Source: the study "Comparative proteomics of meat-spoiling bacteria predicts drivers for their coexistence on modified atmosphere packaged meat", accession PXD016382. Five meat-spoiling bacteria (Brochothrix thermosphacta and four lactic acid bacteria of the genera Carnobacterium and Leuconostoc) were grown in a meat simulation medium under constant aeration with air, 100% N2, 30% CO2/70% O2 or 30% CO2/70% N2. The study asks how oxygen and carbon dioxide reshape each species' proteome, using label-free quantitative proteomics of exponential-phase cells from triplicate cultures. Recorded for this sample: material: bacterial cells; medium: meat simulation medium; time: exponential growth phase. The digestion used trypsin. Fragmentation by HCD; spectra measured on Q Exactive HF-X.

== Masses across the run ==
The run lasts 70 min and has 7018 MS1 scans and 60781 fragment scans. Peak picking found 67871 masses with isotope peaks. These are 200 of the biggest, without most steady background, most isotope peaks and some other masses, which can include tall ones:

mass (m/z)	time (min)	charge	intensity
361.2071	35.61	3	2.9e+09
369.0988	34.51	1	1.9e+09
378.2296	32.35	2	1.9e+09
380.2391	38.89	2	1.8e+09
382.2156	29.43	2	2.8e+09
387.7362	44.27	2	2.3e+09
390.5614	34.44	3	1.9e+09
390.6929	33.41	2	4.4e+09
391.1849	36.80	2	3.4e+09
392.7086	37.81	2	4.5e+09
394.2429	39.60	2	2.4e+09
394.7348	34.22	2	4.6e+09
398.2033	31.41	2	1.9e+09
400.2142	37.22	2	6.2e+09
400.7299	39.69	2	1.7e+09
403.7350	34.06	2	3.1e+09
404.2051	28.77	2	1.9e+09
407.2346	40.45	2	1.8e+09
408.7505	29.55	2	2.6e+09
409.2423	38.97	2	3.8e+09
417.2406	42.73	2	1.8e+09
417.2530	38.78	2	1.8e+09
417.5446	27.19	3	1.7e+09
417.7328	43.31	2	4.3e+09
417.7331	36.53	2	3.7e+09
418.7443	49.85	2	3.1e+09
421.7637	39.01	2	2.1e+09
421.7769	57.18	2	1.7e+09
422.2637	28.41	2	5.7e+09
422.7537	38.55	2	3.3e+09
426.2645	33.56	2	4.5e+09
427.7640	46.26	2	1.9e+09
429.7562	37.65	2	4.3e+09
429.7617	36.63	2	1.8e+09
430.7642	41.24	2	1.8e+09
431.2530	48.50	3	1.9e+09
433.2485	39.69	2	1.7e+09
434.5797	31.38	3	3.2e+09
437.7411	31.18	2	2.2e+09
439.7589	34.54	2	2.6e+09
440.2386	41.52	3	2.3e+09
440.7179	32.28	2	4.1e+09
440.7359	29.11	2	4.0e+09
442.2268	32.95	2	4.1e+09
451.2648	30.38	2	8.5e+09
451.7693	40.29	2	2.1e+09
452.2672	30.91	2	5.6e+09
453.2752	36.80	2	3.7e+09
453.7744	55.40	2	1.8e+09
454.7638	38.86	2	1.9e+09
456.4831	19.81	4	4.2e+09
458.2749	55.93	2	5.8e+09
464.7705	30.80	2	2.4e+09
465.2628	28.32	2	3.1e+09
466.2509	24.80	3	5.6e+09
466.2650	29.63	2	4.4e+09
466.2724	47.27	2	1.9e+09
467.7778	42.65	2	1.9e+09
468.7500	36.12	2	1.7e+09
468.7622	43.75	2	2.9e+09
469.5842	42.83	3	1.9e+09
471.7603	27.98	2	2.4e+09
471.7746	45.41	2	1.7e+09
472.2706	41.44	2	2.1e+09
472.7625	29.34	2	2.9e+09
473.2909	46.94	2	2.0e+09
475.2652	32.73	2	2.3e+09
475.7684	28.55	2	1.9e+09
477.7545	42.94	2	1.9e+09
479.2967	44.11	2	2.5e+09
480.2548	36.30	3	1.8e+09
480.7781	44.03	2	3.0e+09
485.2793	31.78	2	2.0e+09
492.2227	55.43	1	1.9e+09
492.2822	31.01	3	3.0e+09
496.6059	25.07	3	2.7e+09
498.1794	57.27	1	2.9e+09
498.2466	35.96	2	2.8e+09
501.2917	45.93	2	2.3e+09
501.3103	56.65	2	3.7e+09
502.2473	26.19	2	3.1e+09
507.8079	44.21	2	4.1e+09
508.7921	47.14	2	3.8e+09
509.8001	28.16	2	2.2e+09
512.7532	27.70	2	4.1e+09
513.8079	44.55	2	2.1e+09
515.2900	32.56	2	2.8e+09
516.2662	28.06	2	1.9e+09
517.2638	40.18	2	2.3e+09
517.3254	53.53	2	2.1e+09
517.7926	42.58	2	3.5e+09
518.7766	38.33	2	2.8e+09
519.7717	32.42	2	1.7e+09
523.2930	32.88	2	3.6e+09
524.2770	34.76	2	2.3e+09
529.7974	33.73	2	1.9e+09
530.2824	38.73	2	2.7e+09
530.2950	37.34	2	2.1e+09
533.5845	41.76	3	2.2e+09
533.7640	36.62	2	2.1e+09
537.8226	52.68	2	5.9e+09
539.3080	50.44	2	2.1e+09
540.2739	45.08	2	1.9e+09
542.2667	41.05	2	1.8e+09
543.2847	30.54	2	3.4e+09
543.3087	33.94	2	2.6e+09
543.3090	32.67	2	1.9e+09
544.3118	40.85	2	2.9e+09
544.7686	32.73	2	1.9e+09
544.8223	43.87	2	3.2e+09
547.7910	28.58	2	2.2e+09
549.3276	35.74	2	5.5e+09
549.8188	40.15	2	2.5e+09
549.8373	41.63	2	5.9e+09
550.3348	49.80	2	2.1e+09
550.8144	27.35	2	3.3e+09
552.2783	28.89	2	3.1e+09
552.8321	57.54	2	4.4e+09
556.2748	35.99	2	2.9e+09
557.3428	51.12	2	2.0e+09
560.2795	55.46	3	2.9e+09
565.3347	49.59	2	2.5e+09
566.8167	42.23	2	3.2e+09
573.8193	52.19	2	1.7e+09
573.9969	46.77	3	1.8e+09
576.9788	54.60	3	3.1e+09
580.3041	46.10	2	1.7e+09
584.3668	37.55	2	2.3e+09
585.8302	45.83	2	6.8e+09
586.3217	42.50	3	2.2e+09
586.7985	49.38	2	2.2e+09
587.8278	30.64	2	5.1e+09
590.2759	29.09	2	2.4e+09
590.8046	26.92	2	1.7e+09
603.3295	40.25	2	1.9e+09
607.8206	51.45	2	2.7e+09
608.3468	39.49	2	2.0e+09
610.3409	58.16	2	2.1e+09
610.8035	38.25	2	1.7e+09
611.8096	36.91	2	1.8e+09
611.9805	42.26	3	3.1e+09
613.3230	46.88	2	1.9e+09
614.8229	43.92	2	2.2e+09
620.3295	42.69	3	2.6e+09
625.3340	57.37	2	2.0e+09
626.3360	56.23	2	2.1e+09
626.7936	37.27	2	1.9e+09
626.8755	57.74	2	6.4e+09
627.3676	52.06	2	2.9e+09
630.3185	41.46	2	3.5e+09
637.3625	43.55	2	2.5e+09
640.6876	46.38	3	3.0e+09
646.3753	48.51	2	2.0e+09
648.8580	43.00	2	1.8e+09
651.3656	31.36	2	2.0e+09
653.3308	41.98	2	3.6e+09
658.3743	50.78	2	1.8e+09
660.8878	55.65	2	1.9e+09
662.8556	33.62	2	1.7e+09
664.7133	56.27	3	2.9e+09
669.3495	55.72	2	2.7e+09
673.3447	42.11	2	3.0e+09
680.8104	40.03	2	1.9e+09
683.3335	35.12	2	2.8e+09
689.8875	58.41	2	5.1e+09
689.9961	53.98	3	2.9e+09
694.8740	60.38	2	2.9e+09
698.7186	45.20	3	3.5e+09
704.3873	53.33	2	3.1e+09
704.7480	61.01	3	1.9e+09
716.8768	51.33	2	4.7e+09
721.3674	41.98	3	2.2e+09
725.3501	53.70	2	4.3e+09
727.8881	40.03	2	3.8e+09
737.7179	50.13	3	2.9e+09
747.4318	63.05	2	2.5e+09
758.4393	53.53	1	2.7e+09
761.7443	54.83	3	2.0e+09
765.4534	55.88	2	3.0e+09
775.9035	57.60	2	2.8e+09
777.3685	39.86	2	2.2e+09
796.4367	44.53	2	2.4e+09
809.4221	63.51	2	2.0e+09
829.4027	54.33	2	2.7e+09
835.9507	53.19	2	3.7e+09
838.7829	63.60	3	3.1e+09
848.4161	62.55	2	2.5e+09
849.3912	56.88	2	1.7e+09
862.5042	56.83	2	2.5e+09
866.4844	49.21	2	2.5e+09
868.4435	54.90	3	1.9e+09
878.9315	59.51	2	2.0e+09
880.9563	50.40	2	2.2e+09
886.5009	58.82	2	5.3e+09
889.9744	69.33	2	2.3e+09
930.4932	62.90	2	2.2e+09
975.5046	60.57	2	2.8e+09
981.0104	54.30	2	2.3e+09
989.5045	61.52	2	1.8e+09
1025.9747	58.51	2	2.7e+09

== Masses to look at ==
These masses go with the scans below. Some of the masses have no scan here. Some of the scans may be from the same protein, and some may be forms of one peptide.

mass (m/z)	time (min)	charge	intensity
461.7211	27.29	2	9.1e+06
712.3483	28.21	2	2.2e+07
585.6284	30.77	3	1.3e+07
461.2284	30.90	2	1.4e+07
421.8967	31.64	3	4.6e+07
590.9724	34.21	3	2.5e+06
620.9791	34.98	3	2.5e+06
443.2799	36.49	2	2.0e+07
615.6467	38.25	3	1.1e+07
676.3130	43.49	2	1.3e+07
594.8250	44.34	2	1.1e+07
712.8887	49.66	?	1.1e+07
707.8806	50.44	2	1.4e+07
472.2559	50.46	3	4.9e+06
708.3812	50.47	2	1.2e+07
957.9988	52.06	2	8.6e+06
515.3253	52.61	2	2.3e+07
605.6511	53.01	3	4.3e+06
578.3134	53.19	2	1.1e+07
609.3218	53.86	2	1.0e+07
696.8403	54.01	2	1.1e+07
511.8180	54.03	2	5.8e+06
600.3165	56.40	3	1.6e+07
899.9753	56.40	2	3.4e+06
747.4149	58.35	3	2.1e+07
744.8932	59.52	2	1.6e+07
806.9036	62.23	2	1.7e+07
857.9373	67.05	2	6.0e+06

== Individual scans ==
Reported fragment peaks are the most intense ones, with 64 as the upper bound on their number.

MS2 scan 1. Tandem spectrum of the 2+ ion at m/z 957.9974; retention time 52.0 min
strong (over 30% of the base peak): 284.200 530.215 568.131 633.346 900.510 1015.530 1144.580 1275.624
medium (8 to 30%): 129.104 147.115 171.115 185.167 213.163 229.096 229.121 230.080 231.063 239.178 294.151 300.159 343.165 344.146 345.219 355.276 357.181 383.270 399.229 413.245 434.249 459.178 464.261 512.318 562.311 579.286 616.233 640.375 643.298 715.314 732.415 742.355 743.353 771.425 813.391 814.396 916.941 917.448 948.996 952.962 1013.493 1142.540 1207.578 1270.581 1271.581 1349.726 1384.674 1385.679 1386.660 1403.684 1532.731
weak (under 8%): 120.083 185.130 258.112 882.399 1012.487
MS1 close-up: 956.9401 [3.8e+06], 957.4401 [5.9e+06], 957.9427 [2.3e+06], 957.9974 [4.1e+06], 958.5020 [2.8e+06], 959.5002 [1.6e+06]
Peptide call: VAIVEQMEDPAVAQGMVK, almost certain, 99%
From: DNA mismatch repair protein MutS (mutS, A0ABS7V3E0)
Identified fragments: 900.51 -> y9, 284.20 -> b3, 633.35 -> y6, 1144.58 -> y11, 1015.53 -> y10, 1275.62 -> y12, 171.12 -> b2, 1532.73 -> y14, 434.25 -> y4, 383.27 -> b4, 357.18 -> internal VEQ, 1403.68 -> y13, 229.12 -> internal VE, 1386.66 -> y13-NH3, 413.25 -> internal AIVE, 562.31 -> y5, 640.38 -> b6, 355.28 -> a4, 147.12 -> y1, 512.32 -> b5, 732.42 -> y7, 185.17 -> internal IV-CO, 129.10 -> y1-H2O, 213.16 -> internal IV, 1385.68 -> y13-H2O, 949.00 -> prec-H2O²⁺, 258.11 -> internal EQ, 185.13 -> internal AI
Looks chimeric with: DDLDAIEEAQAYDGLM(+15.99)K (2+), giving 231.06 -> b2, 294.15 -> y2, 459.18 -> b4, 464.26 -> y4, 530.22 -> b5, 579.29 -> y5, 643.30 -> b6, 742.36 -> y6, 813.39 -> y7, 1012.49 -> y9, 1270.58 -> y11

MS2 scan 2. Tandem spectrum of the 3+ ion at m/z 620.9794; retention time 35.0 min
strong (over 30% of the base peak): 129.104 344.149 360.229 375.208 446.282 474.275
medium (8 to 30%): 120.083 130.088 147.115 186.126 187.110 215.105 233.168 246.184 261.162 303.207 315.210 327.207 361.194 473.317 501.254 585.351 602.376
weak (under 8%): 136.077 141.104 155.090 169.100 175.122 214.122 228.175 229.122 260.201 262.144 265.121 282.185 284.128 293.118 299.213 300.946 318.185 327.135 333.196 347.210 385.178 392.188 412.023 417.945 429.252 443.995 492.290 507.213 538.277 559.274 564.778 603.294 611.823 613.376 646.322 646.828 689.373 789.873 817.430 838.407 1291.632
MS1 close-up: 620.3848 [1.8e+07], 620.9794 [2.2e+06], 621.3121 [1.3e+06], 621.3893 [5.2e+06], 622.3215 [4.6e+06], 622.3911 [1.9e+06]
Peptide call: GKPADTPMM(+15.99)VQYHEIK, more likely than not, 65%; or GKPADTPM(+15.99)MVQYHEIK, less likely, 25%
From: DNA mismatch repair protein MutS (mutS, A0ABS7V3E0)
Identified fragments, taking the likeliest candidate: 129.10 -> y1-H2O, 147.12 -> y1, 186.13 -> b2, 130.09 -> y1-NH3, 838.41 -> y14²⁺, 136.08 -> immonium Y, 169.10 -> b2-NH3, 559.27 -> y14³⁺, 646.83 -> y10²⁺ M+1, 260.20 -> y2, 689.37 -> y5, 1291.63 -> y10, 817.43 -> y6, 789.87 -> y13²⁺, 646.32 -> y10²⁺

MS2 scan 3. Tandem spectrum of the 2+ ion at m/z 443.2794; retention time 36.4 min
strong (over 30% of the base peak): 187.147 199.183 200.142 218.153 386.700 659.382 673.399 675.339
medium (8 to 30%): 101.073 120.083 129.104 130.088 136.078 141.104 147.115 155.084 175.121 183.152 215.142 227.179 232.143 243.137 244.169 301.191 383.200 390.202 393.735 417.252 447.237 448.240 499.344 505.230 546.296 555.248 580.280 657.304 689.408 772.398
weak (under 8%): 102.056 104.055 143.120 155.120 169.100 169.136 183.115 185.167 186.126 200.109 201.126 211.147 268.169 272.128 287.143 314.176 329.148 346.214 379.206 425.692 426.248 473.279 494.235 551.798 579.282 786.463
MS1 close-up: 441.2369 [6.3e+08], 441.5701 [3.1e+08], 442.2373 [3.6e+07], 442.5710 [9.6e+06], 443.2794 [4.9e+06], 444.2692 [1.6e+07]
Peptide call: LIIEAQAK, highly likely, 95%
From: DNA mismatch repair protein MutS (mutS, A0ABS7V3E0)
Identified fragments: 199.18 -> a2, 659.38 -> y6, 218.15 -> y2, 200.14 -> y2-H2O, 129.10 -> y1-H2O, 546.30 -> y5, 227.18 -> b2, 147.12 -> y1, 417.25 -> y4, 130.09 -> y1-NH3, 101.07 -> immonium Q, 201.13 -> y2-NH3, 102.06 -> immonium E, 314.18 -> internal IEA, 346.21 -> y3, 329.15 -> internal EAQ

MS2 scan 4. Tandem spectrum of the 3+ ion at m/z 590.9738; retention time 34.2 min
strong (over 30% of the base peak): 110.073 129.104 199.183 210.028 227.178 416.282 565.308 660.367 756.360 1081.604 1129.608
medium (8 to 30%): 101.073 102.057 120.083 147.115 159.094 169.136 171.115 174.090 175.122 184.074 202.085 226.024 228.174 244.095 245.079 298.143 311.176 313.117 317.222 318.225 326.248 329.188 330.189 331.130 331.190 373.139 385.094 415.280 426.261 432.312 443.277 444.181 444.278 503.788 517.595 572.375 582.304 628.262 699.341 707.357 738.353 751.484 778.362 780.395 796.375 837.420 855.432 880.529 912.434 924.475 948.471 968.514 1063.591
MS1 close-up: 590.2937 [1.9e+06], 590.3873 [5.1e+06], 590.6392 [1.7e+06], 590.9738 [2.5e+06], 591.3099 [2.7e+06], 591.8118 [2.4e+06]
Peptide call: NSENPVPMAGIPHHAAK as its M+1 isotope, more likely than not, 80%
From: DNA mismatch repair protein MutS (mutS, A0ABS7V3E0), if the peptide is right
Identified fragments: 129.10 -> y1-H2O, 565.31 -> y11²⁺, 660.37 -> y6, 1129.61 -> y11, 110.07 -> immonium H, 202.09 -> b2, 147.12 -> y1, 102.06 -> immonium E, 331.13 -> b3, 313.12 -> b3-H2O, 174.09 -> a2, 738.35 -> b7, 184.07 -> b2-H2O

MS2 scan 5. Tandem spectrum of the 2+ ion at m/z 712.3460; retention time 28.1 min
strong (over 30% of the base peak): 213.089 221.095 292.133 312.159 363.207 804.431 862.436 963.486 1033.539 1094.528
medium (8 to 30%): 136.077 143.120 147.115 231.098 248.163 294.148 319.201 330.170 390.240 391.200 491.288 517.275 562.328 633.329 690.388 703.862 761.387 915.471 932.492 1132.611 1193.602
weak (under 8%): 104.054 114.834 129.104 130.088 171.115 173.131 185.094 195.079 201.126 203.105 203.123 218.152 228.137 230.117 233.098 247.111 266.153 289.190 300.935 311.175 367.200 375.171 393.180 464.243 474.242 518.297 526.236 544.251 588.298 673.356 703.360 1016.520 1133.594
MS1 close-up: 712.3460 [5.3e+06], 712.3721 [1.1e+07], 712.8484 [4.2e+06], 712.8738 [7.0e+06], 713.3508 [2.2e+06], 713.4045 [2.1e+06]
Peptide call: ETVMTTQDQTAAK, highly likely, 90%
From: DNA mismatch repair protein MutS (mutS, A0ABS7V3E0)
Identified fragments: 963.49 -> y9, 1094.53 -> y10, 312.16 -> b3-H2O, 862.44 -> y8, 213.09 -> b2-H2O, 330.17 -> b3, 390.24 -> y4, 761.39 -> y7, 147.12 -> y1, 231.10 -> b2, 633.33 -> y6, 1193.60 -> y11, 104.05 -> immonium M, 218.15 -> y2, 203.11 -> a2, 201.13 -> y2-NH3, 518.30 -> y5, 289.19 -> y3, 544.25 -> b5-H2O, 129.10 -> y1-H2O, 588.30 -> y11-H2O²⁺, 130.09 -> y1-NH3

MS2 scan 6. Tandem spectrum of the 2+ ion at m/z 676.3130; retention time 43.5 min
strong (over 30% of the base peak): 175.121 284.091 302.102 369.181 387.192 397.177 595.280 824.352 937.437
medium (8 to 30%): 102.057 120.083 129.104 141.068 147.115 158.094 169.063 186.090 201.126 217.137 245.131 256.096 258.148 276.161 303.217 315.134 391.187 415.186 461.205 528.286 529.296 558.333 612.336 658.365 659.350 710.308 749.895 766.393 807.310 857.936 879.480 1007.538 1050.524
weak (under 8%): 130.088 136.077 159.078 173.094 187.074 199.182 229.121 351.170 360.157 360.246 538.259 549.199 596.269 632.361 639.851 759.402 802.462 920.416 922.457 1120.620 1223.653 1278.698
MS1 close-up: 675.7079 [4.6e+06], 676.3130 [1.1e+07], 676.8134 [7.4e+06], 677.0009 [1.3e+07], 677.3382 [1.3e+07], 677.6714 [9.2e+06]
Peptide call: EGDIINDGFDEK, almost certain, 99%
From: DNA mismatch repair protein MutS (mutS, A0ABS7V3E0)
Identified fragments: 824.35 -> y7, 937.44 -> y8, 302.10 -> b3, 284.09 -> b3-H2O, 595.28 -> y5, 397.18 -> b4-H2O, 387.19 -> a4, 710.31 -> y6, 129.10 -> y1-H2O, 120.08 -> immonium F, 415.19 -> b4, 201.13 -> internal DI-CO, 391.19 -> y3, 169.06 -> b2-H2O, 276.16 -> y2, 147.12 -> y1, 258.15 -> y2-H2O, 102.06 -> a1, 1050.52 -> y9, 187.07 -> b2, 130.09 -> y1-NH3, 920.42 -> y8-NH3, 538.26 -> y4, 159.08 -> a2, 229.12 -> internal DI
Looks chimeric with: NAETDGYSALQLGYQDKR (3+), giving 175.12 -> y1, 186.09 -> b2, 303.22 -> y2, 315.13 -> b3, 766.39 -> y6, 879.48 -> y7, 1007.54 -> y8, 1120.62 -> y9, 1278.70 -> y11

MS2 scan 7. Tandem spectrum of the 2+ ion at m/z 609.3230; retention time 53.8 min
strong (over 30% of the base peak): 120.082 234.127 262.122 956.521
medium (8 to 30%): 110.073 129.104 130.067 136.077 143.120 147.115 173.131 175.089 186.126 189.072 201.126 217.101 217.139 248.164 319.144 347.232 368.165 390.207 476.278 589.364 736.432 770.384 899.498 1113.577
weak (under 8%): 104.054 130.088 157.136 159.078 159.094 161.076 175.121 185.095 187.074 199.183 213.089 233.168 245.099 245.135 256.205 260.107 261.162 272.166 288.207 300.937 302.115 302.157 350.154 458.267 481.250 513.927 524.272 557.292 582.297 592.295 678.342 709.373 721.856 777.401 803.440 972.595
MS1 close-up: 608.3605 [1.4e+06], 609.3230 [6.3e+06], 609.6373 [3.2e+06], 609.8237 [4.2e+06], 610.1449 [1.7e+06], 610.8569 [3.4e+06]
Peptide call: NFGYFIEVTK, almost certain, 99%
From: DNA mismatch repair protein MutS (mutS, A0ABS7V3E0)
Identified fragments: 234.13 -> a2, 120.08 -> immonium F, 956.52 -> y8, 262.12 -> b2, 736.43 -> y6, 136.08 -> immonium Y, 319.14 -> b3, 248.16 -> y2, 129.10 -> y1-H2O, 589.36 -> y5, 147.12 -> y1, 476.28 -> y4, 347.23 -> y3, 368.17 -> internal FGY, 899.50 -> y7, 201.13 -> internal VT, 173.13 -> internal VT-CO, 390.21 -> internal FIE, 130.09 -> y1-NH3, 261.16 -> internal FI, 481.25 -> internal GYFI, 302.12 -> b3-NH3, 458.27 -> y4-H2O, 233.17 -> internal FI-CO

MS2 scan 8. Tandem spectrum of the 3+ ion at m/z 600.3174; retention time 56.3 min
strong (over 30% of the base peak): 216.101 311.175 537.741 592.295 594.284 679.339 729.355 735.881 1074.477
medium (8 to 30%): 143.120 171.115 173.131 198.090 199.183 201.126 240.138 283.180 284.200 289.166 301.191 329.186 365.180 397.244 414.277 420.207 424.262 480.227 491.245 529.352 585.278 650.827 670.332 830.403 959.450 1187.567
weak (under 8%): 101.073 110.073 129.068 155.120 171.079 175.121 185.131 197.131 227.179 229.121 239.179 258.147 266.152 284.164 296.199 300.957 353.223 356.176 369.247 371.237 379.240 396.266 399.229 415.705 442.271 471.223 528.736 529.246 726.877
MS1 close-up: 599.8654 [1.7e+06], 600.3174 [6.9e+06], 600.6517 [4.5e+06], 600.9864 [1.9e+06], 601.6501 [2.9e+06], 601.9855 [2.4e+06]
Peptide call: AGSLLGLIDETHTAMGGR, almost certain, 99%
From: DNA mismatch repair protein MutS (mutS, A0ABS7V3E0)
Identified fragments: 679.34 -> y13²⁺, 594.28 -> y11²⁺, 1074.48 -> y10, 735.88 -> y14²⁺, 537.74 -> y10²⁺, 216.10 -> b3, 311.18 -> b4-H2O, 592.30 -> y6, 729.36 -> y7, 301.19 -> a4, 329.19 -> b4, 830.40 -> y8, 491.25 -> y5, 284.20 -> internal LLG, 414.28 -> a5, 670.33 -> y13-H2O²⁺, 650.83 -> y12²⁺, 198.09 -> b3-H2O, 959.45 -> y9, 289.17 -> y3, 173.13 -> internal SL-CO, 199.18 -> internal LL-CO, 171.12 -> internal LG, 420.21 -> y4, 143.12 -> internal LG-CO, 201.13 -> internal SL, 1187.57 -> y11, 240.14 -> internal GSL-H2O, 480.23 -> y9²⁺, 585.28 -> y11-H2O²⁺, 424.26 -> b5-H2O, 365.18 -> y7²⁺, 471.22 -> y9-H2O²⁺, 129.07 -> b2, 110.07 -> immonium H, 415.71 -> y8²⁺, 227.18 -> internal LL, 442.27 -> b5, 726.88 -> y14-H2O²⁺, 258.15 -> internal GSL, 528.74 -> y10-H2O²⁺, 175.12 -> y1, 229.12 -> internal ID, 399.23 -> internal GLID, 356.18 -> y7-H2O²⁺, 101.07 -> a2

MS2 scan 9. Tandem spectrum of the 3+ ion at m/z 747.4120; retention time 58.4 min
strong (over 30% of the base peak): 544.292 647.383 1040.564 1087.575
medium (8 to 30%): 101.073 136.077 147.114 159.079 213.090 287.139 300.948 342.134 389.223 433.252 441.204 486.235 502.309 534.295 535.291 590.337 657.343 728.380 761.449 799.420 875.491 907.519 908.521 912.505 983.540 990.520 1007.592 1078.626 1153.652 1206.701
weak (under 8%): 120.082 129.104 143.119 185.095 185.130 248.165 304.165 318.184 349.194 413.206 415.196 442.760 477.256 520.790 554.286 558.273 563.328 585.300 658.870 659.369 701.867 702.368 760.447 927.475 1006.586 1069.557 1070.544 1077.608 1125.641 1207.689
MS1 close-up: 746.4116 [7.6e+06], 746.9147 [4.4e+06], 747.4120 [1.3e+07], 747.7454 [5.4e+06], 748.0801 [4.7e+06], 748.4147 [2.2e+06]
Peptide call: SYGIHVAALAGLPDEVITNATK, almost certain, 99%
From: DNA mismatch repair protein MutS (mutS, A0ABS7V3E0)
Identified fragments: 1087.58 -> y10, 544.29 -> y10²⁺, 1040.56 -> b11, 647.38 -> y6, 342.13 -> internal PDE, 1153.65 -> b12, 534.30 -> y5, 799.42 -> b8, 912.51 -> b9, 213.09 -> internal PD, 990.52 -> y9, 441.20 -> internal PDEV, 875.49 -> y8, 657.34 -> b6, 983.54 -> b10, 136.08 -> immonium Y, 728.38 -> b7, 535.29 -> y10-H2O²⁺, 147.11 -> y1, 185.10 -> internal PD-CO, 558.27 -> b5, 1069.56 -> y10-H2O, 248.17 -> y2, 129.10 -> y1-H2O, 520.79 -> b11²⁺, 1070.54 -> y10-NH3, 554.29 -> internal PDEVI, 185.13 -> internal AL
Looks chimeric with: TGQQAVFAVLQMAK (2+), giving 159.08 -> b2, 287.14 -> b3, 349.19 -> y3, 415.20 -> b4, 477.26 -> y4, 486.24 -> b5, 590.34 -> y5, 760.45 -> y7, 907.52 -> y8, 1006.59 -> y9

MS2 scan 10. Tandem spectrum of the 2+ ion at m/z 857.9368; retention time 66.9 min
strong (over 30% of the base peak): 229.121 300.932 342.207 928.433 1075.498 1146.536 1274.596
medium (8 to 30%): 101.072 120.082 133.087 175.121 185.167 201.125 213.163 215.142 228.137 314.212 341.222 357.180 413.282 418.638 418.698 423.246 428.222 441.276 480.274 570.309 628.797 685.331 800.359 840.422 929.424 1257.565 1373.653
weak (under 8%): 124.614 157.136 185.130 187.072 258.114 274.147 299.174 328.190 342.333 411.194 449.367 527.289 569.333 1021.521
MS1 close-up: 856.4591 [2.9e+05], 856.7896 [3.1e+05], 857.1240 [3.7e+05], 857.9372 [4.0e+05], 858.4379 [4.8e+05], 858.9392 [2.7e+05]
Peptide call: LDLVQAFQDDFFTR, almost certain, 99%
From: DNA mismatch repair protein MutS (mutS, A0ABS7V3E0)
Identified fragments: 342.21 -> b3, 1146.54 -> y9, 1075.50 -> y8, 1274.60 -> y10, 229.12 -> b2, 928.43 -> y7, 1257.57 -> y10-NH3, 185.17 -> internal LV-CO, 800.36 -> y6, 441.28 -> b4, 570.31 -> y4, 685.33 -> y5, 628.80 -> y10-H2O²⁺, 175.12 -> y1, 120.08 -> immonium F, 314.21 -> a3, 413.28 -> a4, 228.14 -> internal VQ, 201.13 -> a2, 1373.65 -> y11, 213.16 -> internal LV, 341.22 -> internal LVQ, 101.07 -> immonium Q, 423.25 -> y3, 328.19 -> internal DLV, 299.17 -> internal VQA, 569.33 -> b5

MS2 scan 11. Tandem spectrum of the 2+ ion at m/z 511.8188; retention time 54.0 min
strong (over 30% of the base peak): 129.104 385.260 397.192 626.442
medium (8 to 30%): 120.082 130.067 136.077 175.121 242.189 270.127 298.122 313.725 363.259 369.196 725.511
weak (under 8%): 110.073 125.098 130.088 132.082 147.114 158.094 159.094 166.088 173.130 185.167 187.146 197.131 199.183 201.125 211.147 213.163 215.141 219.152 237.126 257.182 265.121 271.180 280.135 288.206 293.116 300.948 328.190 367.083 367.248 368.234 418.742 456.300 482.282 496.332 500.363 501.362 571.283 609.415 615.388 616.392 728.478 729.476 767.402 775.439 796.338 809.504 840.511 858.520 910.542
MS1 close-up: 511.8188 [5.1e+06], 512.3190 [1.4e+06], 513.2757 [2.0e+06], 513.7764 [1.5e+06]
Peptide call: (-17.03)-QWVLKPLR, almost certain, 99%
From: DNA mismatch repair protein MutS (mutS, A0ABS7V3E0)
Identified fragments: 385.26 -> y3, 626.44 -> y5, 397.19 -> b3, 175.12 -> y1, 298.12 -> b2, 242.19 -> internal LK, 369.20 -> a3, 363.26 -> y6²⁺, 725.51 -> y6, 270.13 -> a2, 313.73 -> y5²⁺, 368.23 -> y3-NH3, 257.18 -> y4²⁺, 185.17 -> internal VL-CO, 159.09 -> immonium W, 496.33 -> y4-NH3, 288.21 -> y2, 367.25 -> y3-H2O, 213.16 -> internal VL, 609.42 -> y5-NH3, 271.18 -> y2-NH3, 211.15 -> internal PL, 456.30 -> y7²⁺, 158.09 -> y1-NH3

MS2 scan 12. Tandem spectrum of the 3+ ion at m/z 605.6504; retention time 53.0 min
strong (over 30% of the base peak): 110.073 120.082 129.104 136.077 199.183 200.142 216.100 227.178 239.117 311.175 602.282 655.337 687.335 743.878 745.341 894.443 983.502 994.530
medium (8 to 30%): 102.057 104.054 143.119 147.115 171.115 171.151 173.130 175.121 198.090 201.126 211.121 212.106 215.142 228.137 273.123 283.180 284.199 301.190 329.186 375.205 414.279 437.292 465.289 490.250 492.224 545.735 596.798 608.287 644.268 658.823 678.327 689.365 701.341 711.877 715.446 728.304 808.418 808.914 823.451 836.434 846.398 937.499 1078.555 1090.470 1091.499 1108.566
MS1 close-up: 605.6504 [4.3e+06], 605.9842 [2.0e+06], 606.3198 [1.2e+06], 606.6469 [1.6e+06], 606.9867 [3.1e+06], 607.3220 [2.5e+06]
Relative to scan 8, the neutral mass is about 16.00 Da heavier. Recurring here: scan 8's b3, b4 and y1. Moved by the same mass, divided by the ion's charge: scan 8's y6 to 608.29, y8 to 846.40, y10 to 1090.47, y10²⁺ to 545.74, y11²⁺ to 602.28.
Peptide call: AGSLLGLIDETHTAM(+15.99)GGR, almost certain, 99%
From: DNA mismatch repair protein MutS (mutS, A0ABS7V3E0)
Identified fragments: 687.34 -> y13²⁺, 216.10 -> b3, 110.07 -> immonium H, 743.88 -> y14²⁺, 602.28 -> y11²⁺, 311.18 -> b4-H2O, 655.34 -> y13-CH4SO²⁺, 102.06 -> immonium E, 545.74 -> y10²⁺, 301.19 -> a4, 608.29 -> y6, 329.19 -> b4, 711.88 -> y14-CH4SO²⁺, 104.05 -> immonium M, 846.40 -> y8, 175.12 -> y1, 198.09 -> b3-H2O, 1090.47 -> y10, 284.20 -> internal LLG, 678.33 -> y13-H2O²⁺, 658.82 -> y12²⁺

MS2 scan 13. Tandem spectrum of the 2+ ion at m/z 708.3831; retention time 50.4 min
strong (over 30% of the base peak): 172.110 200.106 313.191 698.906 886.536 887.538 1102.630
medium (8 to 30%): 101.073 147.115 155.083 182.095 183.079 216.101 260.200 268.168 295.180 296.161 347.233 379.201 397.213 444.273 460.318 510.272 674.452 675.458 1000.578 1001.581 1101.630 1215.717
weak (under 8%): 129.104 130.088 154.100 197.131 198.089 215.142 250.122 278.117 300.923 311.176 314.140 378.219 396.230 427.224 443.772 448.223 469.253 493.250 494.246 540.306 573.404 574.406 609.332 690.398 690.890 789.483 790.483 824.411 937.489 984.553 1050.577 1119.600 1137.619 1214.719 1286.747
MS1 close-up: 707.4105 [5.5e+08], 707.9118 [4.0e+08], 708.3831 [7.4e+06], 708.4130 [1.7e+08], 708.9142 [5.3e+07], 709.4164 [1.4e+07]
Peptide call: not identified

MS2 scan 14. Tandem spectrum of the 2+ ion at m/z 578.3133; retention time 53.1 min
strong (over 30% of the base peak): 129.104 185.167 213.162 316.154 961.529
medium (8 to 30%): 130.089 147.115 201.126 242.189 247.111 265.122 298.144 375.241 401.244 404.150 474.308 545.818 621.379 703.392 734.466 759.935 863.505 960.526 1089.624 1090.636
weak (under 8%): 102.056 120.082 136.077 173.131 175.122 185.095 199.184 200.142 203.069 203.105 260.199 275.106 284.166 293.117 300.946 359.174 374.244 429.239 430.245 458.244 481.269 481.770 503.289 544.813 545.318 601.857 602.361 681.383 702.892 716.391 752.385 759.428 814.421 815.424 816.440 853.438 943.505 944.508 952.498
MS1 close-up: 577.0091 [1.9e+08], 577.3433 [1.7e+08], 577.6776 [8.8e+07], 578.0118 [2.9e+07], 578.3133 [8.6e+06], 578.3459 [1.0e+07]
Peptide call: EYELFVTVR, almost certain, 99%
From: DNA mismatch repair protein MutS (mutS, A0ABS7V3E0)
Identified fragments: 621.38 -> y5, 265.12 -> a2, 375.24 -> y3, 474.31 -> y4, 734.47 -> y6, 863.51 -> y7, 404.15 -> b3-H2O, 275.11 -> b2-H2O, 102.06 -> a1, 136.08 -> immonium Y, 175.12 -> y1, 293.12 -> b2, 120.08 -> immonium F
Looks chimeric with: VIISDIKPFNVENLK (3+), giving 147.12 -> y1, 213.16 -> b2, 260.20 -> y2, 374.24 -> y3, 503.29 -> y4, 602.36 -> y5, 960.53 -> y8

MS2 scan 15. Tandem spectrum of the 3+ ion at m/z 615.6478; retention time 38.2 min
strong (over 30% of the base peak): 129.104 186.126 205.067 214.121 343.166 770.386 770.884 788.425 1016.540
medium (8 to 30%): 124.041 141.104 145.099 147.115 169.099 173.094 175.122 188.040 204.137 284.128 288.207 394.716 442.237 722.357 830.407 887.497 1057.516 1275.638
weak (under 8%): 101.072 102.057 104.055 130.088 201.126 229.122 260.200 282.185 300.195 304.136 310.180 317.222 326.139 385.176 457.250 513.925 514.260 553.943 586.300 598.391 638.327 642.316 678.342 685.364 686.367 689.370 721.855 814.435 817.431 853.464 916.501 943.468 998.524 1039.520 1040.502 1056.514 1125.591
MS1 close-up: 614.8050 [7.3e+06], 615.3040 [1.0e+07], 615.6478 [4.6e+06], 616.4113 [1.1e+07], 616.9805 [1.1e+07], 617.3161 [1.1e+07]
Peptide call: GKPADTPMMVQYHEIK, highly likely, 90%
From: DNA mismatch repair protein MutS (mutS, A0ABS7V3E0)
Identified fragments: 186.13 -> b2, 129.10 -> y1-H2O, 169.10 -> b2-NH3, 147.12 -> y1, 830.41 -> y14²⁺, 1275.64 -> y10, 817.43 -> y6, 638.33 -> y10²⁺, 689.37 -> y5, 104.06 -> immonium M, 101.07 -> immonium Q, 553.94 -> y14³⁺, 130.09 -> y1-NH3, 916.50 -> y7, 260.20 -> y2, 102.06 -> immonium E

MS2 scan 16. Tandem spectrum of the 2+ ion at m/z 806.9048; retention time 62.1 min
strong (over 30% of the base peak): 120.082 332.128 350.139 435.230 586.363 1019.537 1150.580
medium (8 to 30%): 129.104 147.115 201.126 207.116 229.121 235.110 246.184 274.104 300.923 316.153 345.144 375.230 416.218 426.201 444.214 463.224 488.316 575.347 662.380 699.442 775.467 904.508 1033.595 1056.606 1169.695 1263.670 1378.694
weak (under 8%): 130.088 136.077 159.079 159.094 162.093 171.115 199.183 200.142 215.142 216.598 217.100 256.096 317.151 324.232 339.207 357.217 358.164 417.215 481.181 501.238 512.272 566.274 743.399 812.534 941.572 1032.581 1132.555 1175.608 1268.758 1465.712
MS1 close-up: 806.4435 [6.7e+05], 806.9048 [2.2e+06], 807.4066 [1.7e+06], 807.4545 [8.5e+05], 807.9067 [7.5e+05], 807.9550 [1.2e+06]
Peptide call: FSDIMDELSSLEVK, almost certain, 99%
From: DNA mismatch repair protein MutS (mutS, A0ABS7V3E0)
Identified fragments: 350.14 -> b3, 1150.58 -> y10, 120.08 -> immonium F, 1019.54 -> y9, 332.13 -> b3-H2O, 435.23 -> a4, 662.38 -> y6, 201.13 -> internal LS, 207.12 -> a2, 904.51 -> y8, 775.47 -> y7, 235.11 -> b2, 463.22 -> b4, 1378.69 -> y12, 147.12 -> y1, 246.18 -> y2, 316.15 -> internal SDI, 1263.67 -> y11, 575.35 -> y5, 375.23 -> y3, 229.12 -> internal DI, 129.10 -> y1-H2O, 488.32 -> y4, 130.09 -> y1-NH3, 357.22 -> y3-H2O, 217.10 -> b2-H2O, 358.16 -> internal DEL

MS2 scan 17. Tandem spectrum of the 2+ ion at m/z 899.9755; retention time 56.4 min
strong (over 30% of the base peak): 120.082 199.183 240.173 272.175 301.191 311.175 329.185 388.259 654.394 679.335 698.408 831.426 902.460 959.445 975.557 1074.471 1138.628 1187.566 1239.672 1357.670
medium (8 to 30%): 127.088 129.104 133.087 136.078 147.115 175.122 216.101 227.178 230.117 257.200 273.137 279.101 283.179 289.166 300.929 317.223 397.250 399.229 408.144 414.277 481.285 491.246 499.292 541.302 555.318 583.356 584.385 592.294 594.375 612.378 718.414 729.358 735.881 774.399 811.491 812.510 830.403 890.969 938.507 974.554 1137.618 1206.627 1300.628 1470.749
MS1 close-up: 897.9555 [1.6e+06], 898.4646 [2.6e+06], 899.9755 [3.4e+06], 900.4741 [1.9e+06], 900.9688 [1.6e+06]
The same neutral mass as scan 8, in a different charge state and at about the same time. The peaks in common include scan 8's y6, y7, y8, y9, y10, y11, y13²⁺ and y14²⁺.
Peptide call: AGSLLGLIDETHTAMGGR, almost certain, 99%
From: DNA mismatch repair protein MutS (mutS, A0ABS7V3E0)
Identified fragments: 1357.67 -> y13, 1074.47 -> y10, 1187.57 -> y11, 329.19 -> b4, 311.18 -> b4-H2O, 301.19 -> a4, 199.18 -> internal LL-CO, 679.34 -> y13²⁺, 959.45 -> y9, 592.29 -> y6, 735.88 -> y14²⁺, 1470.75 -> y14, 399.23 -> internal GLID, 481.29 -> b6-H2O, 499.29 -> b6, 729.36 -> y7, 216.10 -> b3, 612.38 -> b7, 227.18 -> internal LL, 890.97 -> prec-H2O²⁺, 289.17 -> y3, 175.12 -> y1, 830.40 -> y8, 594.38 -> b7-H2O, 491.25 -> y5, 584.39 -> a7

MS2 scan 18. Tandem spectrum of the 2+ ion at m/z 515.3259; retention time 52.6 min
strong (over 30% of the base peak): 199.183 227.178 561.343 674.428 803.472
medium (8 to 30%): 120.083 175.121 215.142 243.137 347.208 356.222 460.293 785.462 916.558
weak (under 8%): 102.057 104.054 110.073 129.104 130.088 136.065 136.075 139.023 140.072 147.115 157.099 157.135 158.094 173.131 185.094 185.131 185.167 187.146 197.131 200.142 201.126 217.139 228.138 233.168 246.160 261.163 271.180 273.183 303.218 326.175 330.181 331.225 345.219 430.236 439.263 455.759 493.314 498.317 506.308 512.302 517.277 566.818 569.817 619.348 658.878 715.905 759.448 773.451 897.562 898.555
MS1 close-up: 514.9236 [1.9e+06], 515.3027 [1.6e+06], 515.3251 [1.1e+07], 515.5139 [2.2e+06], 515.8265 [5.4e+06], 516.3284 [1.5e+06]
Peptide call: LLELTLTAR, almost certain, 99%
From: DNA mismatch repair protein MutS (mutS, A0ABS7V3E0)
Identified fragments: 803.47 -> y7, 199.18 -> a2, 674.43 -> y6, 227.18 -> b2, 561.34 -> y5, 356.22 -> b3, 460.29 -> y4, 916.56 -> y8, 175.12 -> y1, 347.21 -> y3, 243.14 -> internal LE, 215.14 -> internal LT, 785.46 -> y7-H2O, 246.16 -> y2, 330.18 -> y3-NH3, 102.06 -> immonium E, 197.13 -> internal LT-H2O, 187.15 -> internal LT-CO, 158.09 -> y1-NH3, 898.56 -> y8-H2O

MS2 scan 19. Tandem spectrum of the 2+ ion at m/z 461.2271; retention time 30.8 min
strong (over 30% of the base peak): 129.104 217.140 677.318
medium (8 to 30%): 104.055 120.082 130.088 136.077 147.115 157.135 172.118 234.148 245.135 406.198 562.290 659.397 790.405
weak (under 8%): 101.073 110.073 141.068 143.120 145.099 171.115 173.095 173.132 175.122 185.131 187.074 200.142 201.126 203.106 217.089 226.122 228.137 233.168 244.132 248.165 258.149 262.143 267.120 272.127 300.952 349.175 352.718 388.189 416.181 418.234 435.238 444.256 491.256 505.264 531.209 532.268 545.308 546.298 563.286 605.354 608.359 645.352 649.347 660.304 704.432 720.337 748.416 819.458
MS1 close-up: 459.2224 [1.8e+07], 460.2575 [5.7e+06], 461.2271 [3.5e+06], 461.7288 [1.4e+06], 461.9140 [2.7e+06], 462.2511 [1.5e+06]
Peptide call: MIDGVGSDK, almost certain, 99%
From: a variant or close relative of DNA mismatch repair protein MutS (mutS, A0ABS7V3E0)
Identified fragments: 217.14 -> a2, 677.32 -> y7, 129.10 -> y1-H2O, 104.06 -> immonium M, 562.29 -> y6, 790.41 -> y8, 406.20 -> y4, 147.12 -> y1, 245.14 -> b2, 130.09 -> y1-NH3, 262.14 -> y2, 349.18 -> y3, 505.26 -> y5, 244.13 -> y2-H2O, 272.13 -> internal DGV, 388.19 -> y4-H2O, 660.30 -> b7

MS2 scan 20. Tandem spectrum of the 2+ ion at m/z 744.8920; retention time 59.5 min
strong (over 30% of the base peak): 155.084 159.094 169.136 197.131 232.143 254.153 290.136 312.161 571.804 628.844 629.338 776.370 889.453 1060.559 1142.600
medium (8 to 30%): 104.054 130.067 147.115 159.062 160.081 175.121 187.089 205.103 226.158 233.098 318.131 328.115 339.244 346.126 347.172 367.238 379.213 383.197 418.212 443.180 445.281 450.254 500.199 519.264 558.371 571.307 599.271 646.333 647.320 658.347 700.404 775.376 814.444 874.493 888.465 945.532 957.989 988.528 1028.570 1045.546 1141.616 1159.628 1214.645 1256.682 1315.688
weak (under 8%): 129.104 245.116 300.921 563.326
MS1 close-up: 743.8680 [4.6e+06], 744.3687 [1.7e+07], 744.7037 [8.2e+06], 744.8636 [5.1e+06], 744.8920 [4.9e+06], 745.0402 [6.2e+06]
Peptide call: MTPVDAMNALNALK, almost certain, 99%
From: DNA mismatch repair protein MutS (mutS, A0ABS7V3E0)
Identified fragments: 571.80 -> y11-NH3²⁺, 1060.56 -> y10, 628.84 -> y12²⁺, 1142.60 -> y11-NH3, 312.16 -> internal PVD, 1256.68 -> y12, 205.10 -> a2, 104.05 -> immonium M, 945.53 -> y9, 874.49 -> y8, 233.10 -> b2, 383.20 -> internal PVDA, 571.31 -> y11-H2O²⁺, 1159.63 -> y11, 147.12 -> y1, 445.28 -> y4, 558.37 -> y5, 1141.62 -> y11-H2O, 129.10 -> y1-H2O

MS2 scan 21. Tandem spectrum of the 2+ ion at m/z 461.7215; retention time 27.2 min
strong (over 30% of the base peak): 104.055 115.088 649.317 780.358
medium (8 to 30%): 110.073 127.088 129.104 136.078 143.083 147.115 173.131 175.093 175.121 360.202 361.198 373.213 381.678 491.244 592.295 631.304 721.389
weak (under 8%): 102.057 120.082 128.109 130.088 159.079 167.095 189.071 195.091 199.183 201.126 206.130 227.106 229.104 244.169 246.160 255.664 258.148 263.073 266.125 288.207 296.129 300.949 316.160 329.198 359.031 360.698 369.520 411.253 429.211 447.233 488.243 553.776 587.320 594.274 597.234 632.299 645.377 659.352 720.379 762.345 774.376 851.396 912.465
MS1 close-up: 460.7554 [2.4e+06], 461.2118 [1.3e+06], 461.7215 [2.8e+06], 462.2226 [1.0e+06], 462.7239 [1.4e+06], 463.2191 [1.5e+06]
Peptide call: AAMGTMNAR, almost certain, 99%
From: DNA mismatch repair protein MutS (mutS, A0ABS7V3E0)
Identified fragments: 649.32 -> y6, 104.06 -> immonium M, 780.36 -> y7, 115.09 -> a2, 143.08 -> b2, 592.30 -> y5, 491.24 -> y4, 631.30 -> y6-H2O, 175.12 -> y1, 360.20 -> y3, 381.68 -> y7-H2O²⁺, 762.35 -> y7-H2O, 316.16 -> y6-H2O²⁺, 189.07 -> internal MG, 159.08 -> internal GT, 851.40 -> y8, 246.16 -> y2

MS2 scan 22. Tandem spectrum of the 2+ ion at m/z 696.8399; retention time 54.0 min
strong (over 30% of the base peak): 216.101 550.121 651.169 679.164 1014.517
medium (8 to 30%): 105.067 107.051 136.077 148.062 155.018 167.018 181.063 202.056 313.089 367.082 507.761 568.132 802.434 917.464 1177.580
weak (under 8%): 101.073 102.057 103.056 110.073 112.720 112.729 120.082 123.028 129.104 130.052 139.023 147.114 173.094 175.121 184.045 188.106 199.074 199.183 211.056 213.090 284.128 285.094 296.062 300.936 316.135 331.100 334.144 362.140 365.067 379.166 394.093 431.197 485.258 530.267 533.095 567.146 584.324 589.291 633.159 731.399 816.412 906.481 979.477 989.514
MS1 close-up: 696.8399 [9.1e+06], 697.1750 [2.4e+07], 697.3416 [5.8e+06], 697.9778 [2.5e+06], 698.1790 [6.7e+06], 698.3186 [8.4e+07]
Peptide call: SQYPDAFVFYR, almost certain, 99%
From: DNA mismatch repair protein MutS (mutS, A0ABS7V3E0)
Identified fragments: 216.10 -> b2, 1014.52 -> y8, 1177.58 -> y9, 802.43 -> y6, 507.76 -> y8²⁺, 136.08 -> immonium Y, 917.46 -> y7, 120.08 -> immonium F, 199.07 -> b2-NH3, 379.17 -> b3, 731.40 -> y5, 485.26 -> y3, 175.12 -> y1, 584.32 -> y4, 589.29 -> y9²⁺, 284.13 -> internal PDA, 334.14 -> internal DAF, 188.11 -> a2, 431.20 -> internal PDAF, 101.07 -> immonium Q, 362.14 -> b3-NH3, 530.27 -> internal PDAFV

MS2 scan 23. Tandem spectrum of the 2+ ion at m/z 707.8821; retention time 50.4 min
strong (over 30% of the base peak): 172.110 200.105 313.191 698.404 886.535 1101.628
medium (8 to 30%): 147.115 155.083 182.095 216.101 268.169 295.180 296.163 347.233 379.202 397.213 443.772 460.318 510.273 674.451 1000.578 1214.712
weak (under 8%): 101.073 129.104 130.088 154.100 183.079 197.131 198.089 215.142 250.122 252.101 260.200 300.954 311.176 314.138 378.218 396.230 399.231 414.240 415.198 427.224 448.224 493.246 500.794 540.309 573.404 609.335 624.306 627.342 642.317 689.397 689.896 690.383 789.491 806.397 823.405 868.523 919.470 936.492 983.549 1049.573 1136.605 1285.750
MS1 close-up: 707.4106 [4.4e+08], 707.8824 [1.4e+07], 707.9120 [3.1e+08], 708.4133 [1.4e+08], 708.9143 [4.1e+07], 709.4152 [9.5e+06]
Peptide call: NYIDILVDQGHK, about even, 55%
From: DNA mismatch repair protein MutS (mutS, A0ABS7V3E0), if the peptide is right
Identified fragments: 147.12 -> y1, 130.09 -> y1-NH3, 129.10 -> y1-H2O, 250.12 -> a2

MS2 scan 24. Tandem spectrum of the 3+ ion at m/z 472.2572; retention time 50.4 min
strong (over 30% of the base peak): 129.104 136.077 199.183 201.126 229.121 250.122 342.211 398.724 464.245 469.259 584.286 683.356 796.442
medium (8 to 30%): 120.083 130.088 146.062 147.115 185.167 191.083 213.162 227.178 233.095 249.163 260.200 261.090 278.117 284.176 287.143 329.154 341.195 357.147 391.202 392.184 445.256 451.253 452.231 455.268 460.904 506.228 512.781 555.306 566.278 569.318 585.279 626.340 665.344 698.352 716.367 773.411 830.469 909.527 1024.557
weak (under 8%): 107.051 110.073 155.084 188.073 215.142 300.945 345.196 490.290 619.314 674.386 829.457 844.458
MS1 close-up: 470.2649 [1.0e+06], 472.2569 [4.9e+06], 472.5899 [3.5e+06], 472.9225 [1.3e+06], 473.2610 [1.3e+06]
Peptide call: NYIDILVDQGHK, almost certain, 99%
From: DNA mismatch repair protein MutS (mutS, A0ABS7V3E0)
Identified fragments: 250.12 -> a2, 683.36 -> y6, 584.29 -> y5, 136.08 -> immonium Y, 201.13 -> internal ID-CO, 796.44 -> y7, 229.12 -> internal ID, 199.18 -> internal IL-CO, 129.10 -> y1-H2O, 398.72 -> y7²⁺, 469.26 -> y4, 512.78 -> y9²⁺, 147.12 -> y1, 278.12 -> b2, 185.17 -> internal LV-CO, 1024.56 -> y9, 227.18 -> internal IL, 569.32 -> y10²⁺, 341.20 -> y3, 213.16 -> internal LV, 455.27 -> y8²⁺, 506.23 -> b4, 909.53 -> y8, 130.09 -> y1-NH3, 566.28 -> y5-H2O, 452.23 -> y4-NH3, 284.18 -> y2, 261.09 -> b2-NH3, 392.18 -> internal YID, 391.20 -> b3, 665.34 -> y6-H2O, 110.07 -> immonium H, 619.31 -> b5

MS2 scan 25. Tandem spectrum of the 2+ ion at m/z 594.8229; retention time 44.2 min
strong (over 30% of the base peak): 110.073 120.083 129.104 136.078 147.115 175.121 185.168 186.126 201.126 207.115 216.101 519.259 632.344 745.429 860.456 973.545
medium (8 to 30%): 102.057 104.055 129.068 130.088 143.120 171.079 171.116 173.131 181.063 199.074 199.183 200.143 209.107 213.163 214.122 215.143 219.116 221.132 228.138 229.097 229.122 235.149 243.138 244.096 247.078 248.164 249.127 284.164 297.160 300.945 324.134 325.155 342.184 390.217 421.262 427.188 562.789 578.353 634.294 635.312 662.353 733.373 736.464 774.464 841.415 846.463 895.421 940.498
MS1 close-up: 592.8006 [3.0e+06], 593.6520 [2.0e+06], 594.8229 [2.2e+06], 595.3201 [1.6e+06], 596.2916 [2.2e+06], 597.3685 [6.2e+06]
Peptide call: TNLDLIENTR, almost certain, 99%
From: DNA mismatch repair protein MutS (mutS, A0ABS7V3E0)
Identified fragments: 216.10 -> b2, 745.43 -> y6, 860.46 -> y7, 632.34 -> y5, 973.55 -> y8, 519.26 -> y4, 175.12 -> y1, 390.22 -> y3, 199.07 -> b2-NH3, 427.19 -> b4-NH3, 102.06 -> immonium E

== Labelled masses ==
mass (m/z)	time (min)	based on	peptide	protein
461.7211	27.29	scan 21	AAMGTMNAR	mutS
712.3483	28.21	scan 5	ETVMTTQDQTAAK	mutS
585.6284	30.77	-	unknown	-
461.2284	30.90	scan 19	MIDGVGSDK	a variant or close relative of mutS
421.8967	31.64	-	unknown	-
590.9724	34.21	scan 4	NSENPVPMAGIPHHAAK as its M+1 isotope (uncertain)	mutS, if the peptide is right
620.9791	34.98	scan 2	GKPADTPMM(+15.99)VQYHEIK (site uncertain)	mutS
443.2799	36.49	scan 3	LIIEAQAK	mutS
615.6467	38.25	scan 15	GKPADTPMMVQYHEIK	mutS
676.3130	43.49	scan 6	EGDIINDGFDEK	mutS
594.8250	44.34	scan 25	TNLDLIENTR	mutS
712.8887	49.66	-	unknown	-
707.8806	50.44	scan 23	NYIDILVDQGHK (uncertain)	mutS, if the peptide is right
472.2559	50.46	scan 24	NYIDILVDQGHK	mutS
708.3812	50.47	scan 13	unknown	-
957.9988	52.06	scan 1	VAIVEQMEDPAVAQGMVK	mutS
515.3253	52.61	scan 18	LLELTLTAR	mutS
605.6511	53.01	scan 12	AGSLLGLIDETHTAM(+15.99)GGR	mutS
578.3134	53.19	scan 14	EYELFVTVR	mutS
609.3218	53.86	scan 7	NFGYFIEVTK	mutS
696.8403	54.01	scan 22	SQYPDAFVFYR	mutS
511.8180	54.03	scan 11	(-17.03)-QWVLKPLR	mutS
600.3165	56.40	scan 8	AGSLLGLIDETHTAMGGR	mutS
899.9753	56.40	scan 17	AGSLLGLIDETHTAMGGR	mutS
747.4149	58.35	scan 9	SYGIHVAALAGLPDEVITNATK	mutS
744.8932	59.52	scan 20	MTPVDAMNALNALK	mutS
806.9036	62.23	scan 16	FSDIMDELSSLEVK	mutS
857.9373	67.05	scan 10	LDLVQAFQDDFFTR	mutS

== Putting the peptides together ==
- Scans 1, 2, 3, 5, 6, 7, 8, 9, 10, 11, 12, 14, 15, 16, 17, 18, 19, 20, 21, 22, 24 and 25: 19 peptides of DNA mismatch repair protein MutS (mutS, A0ABS7V3E0) or of its close relatives. Scans 4 and 23 may belong here too.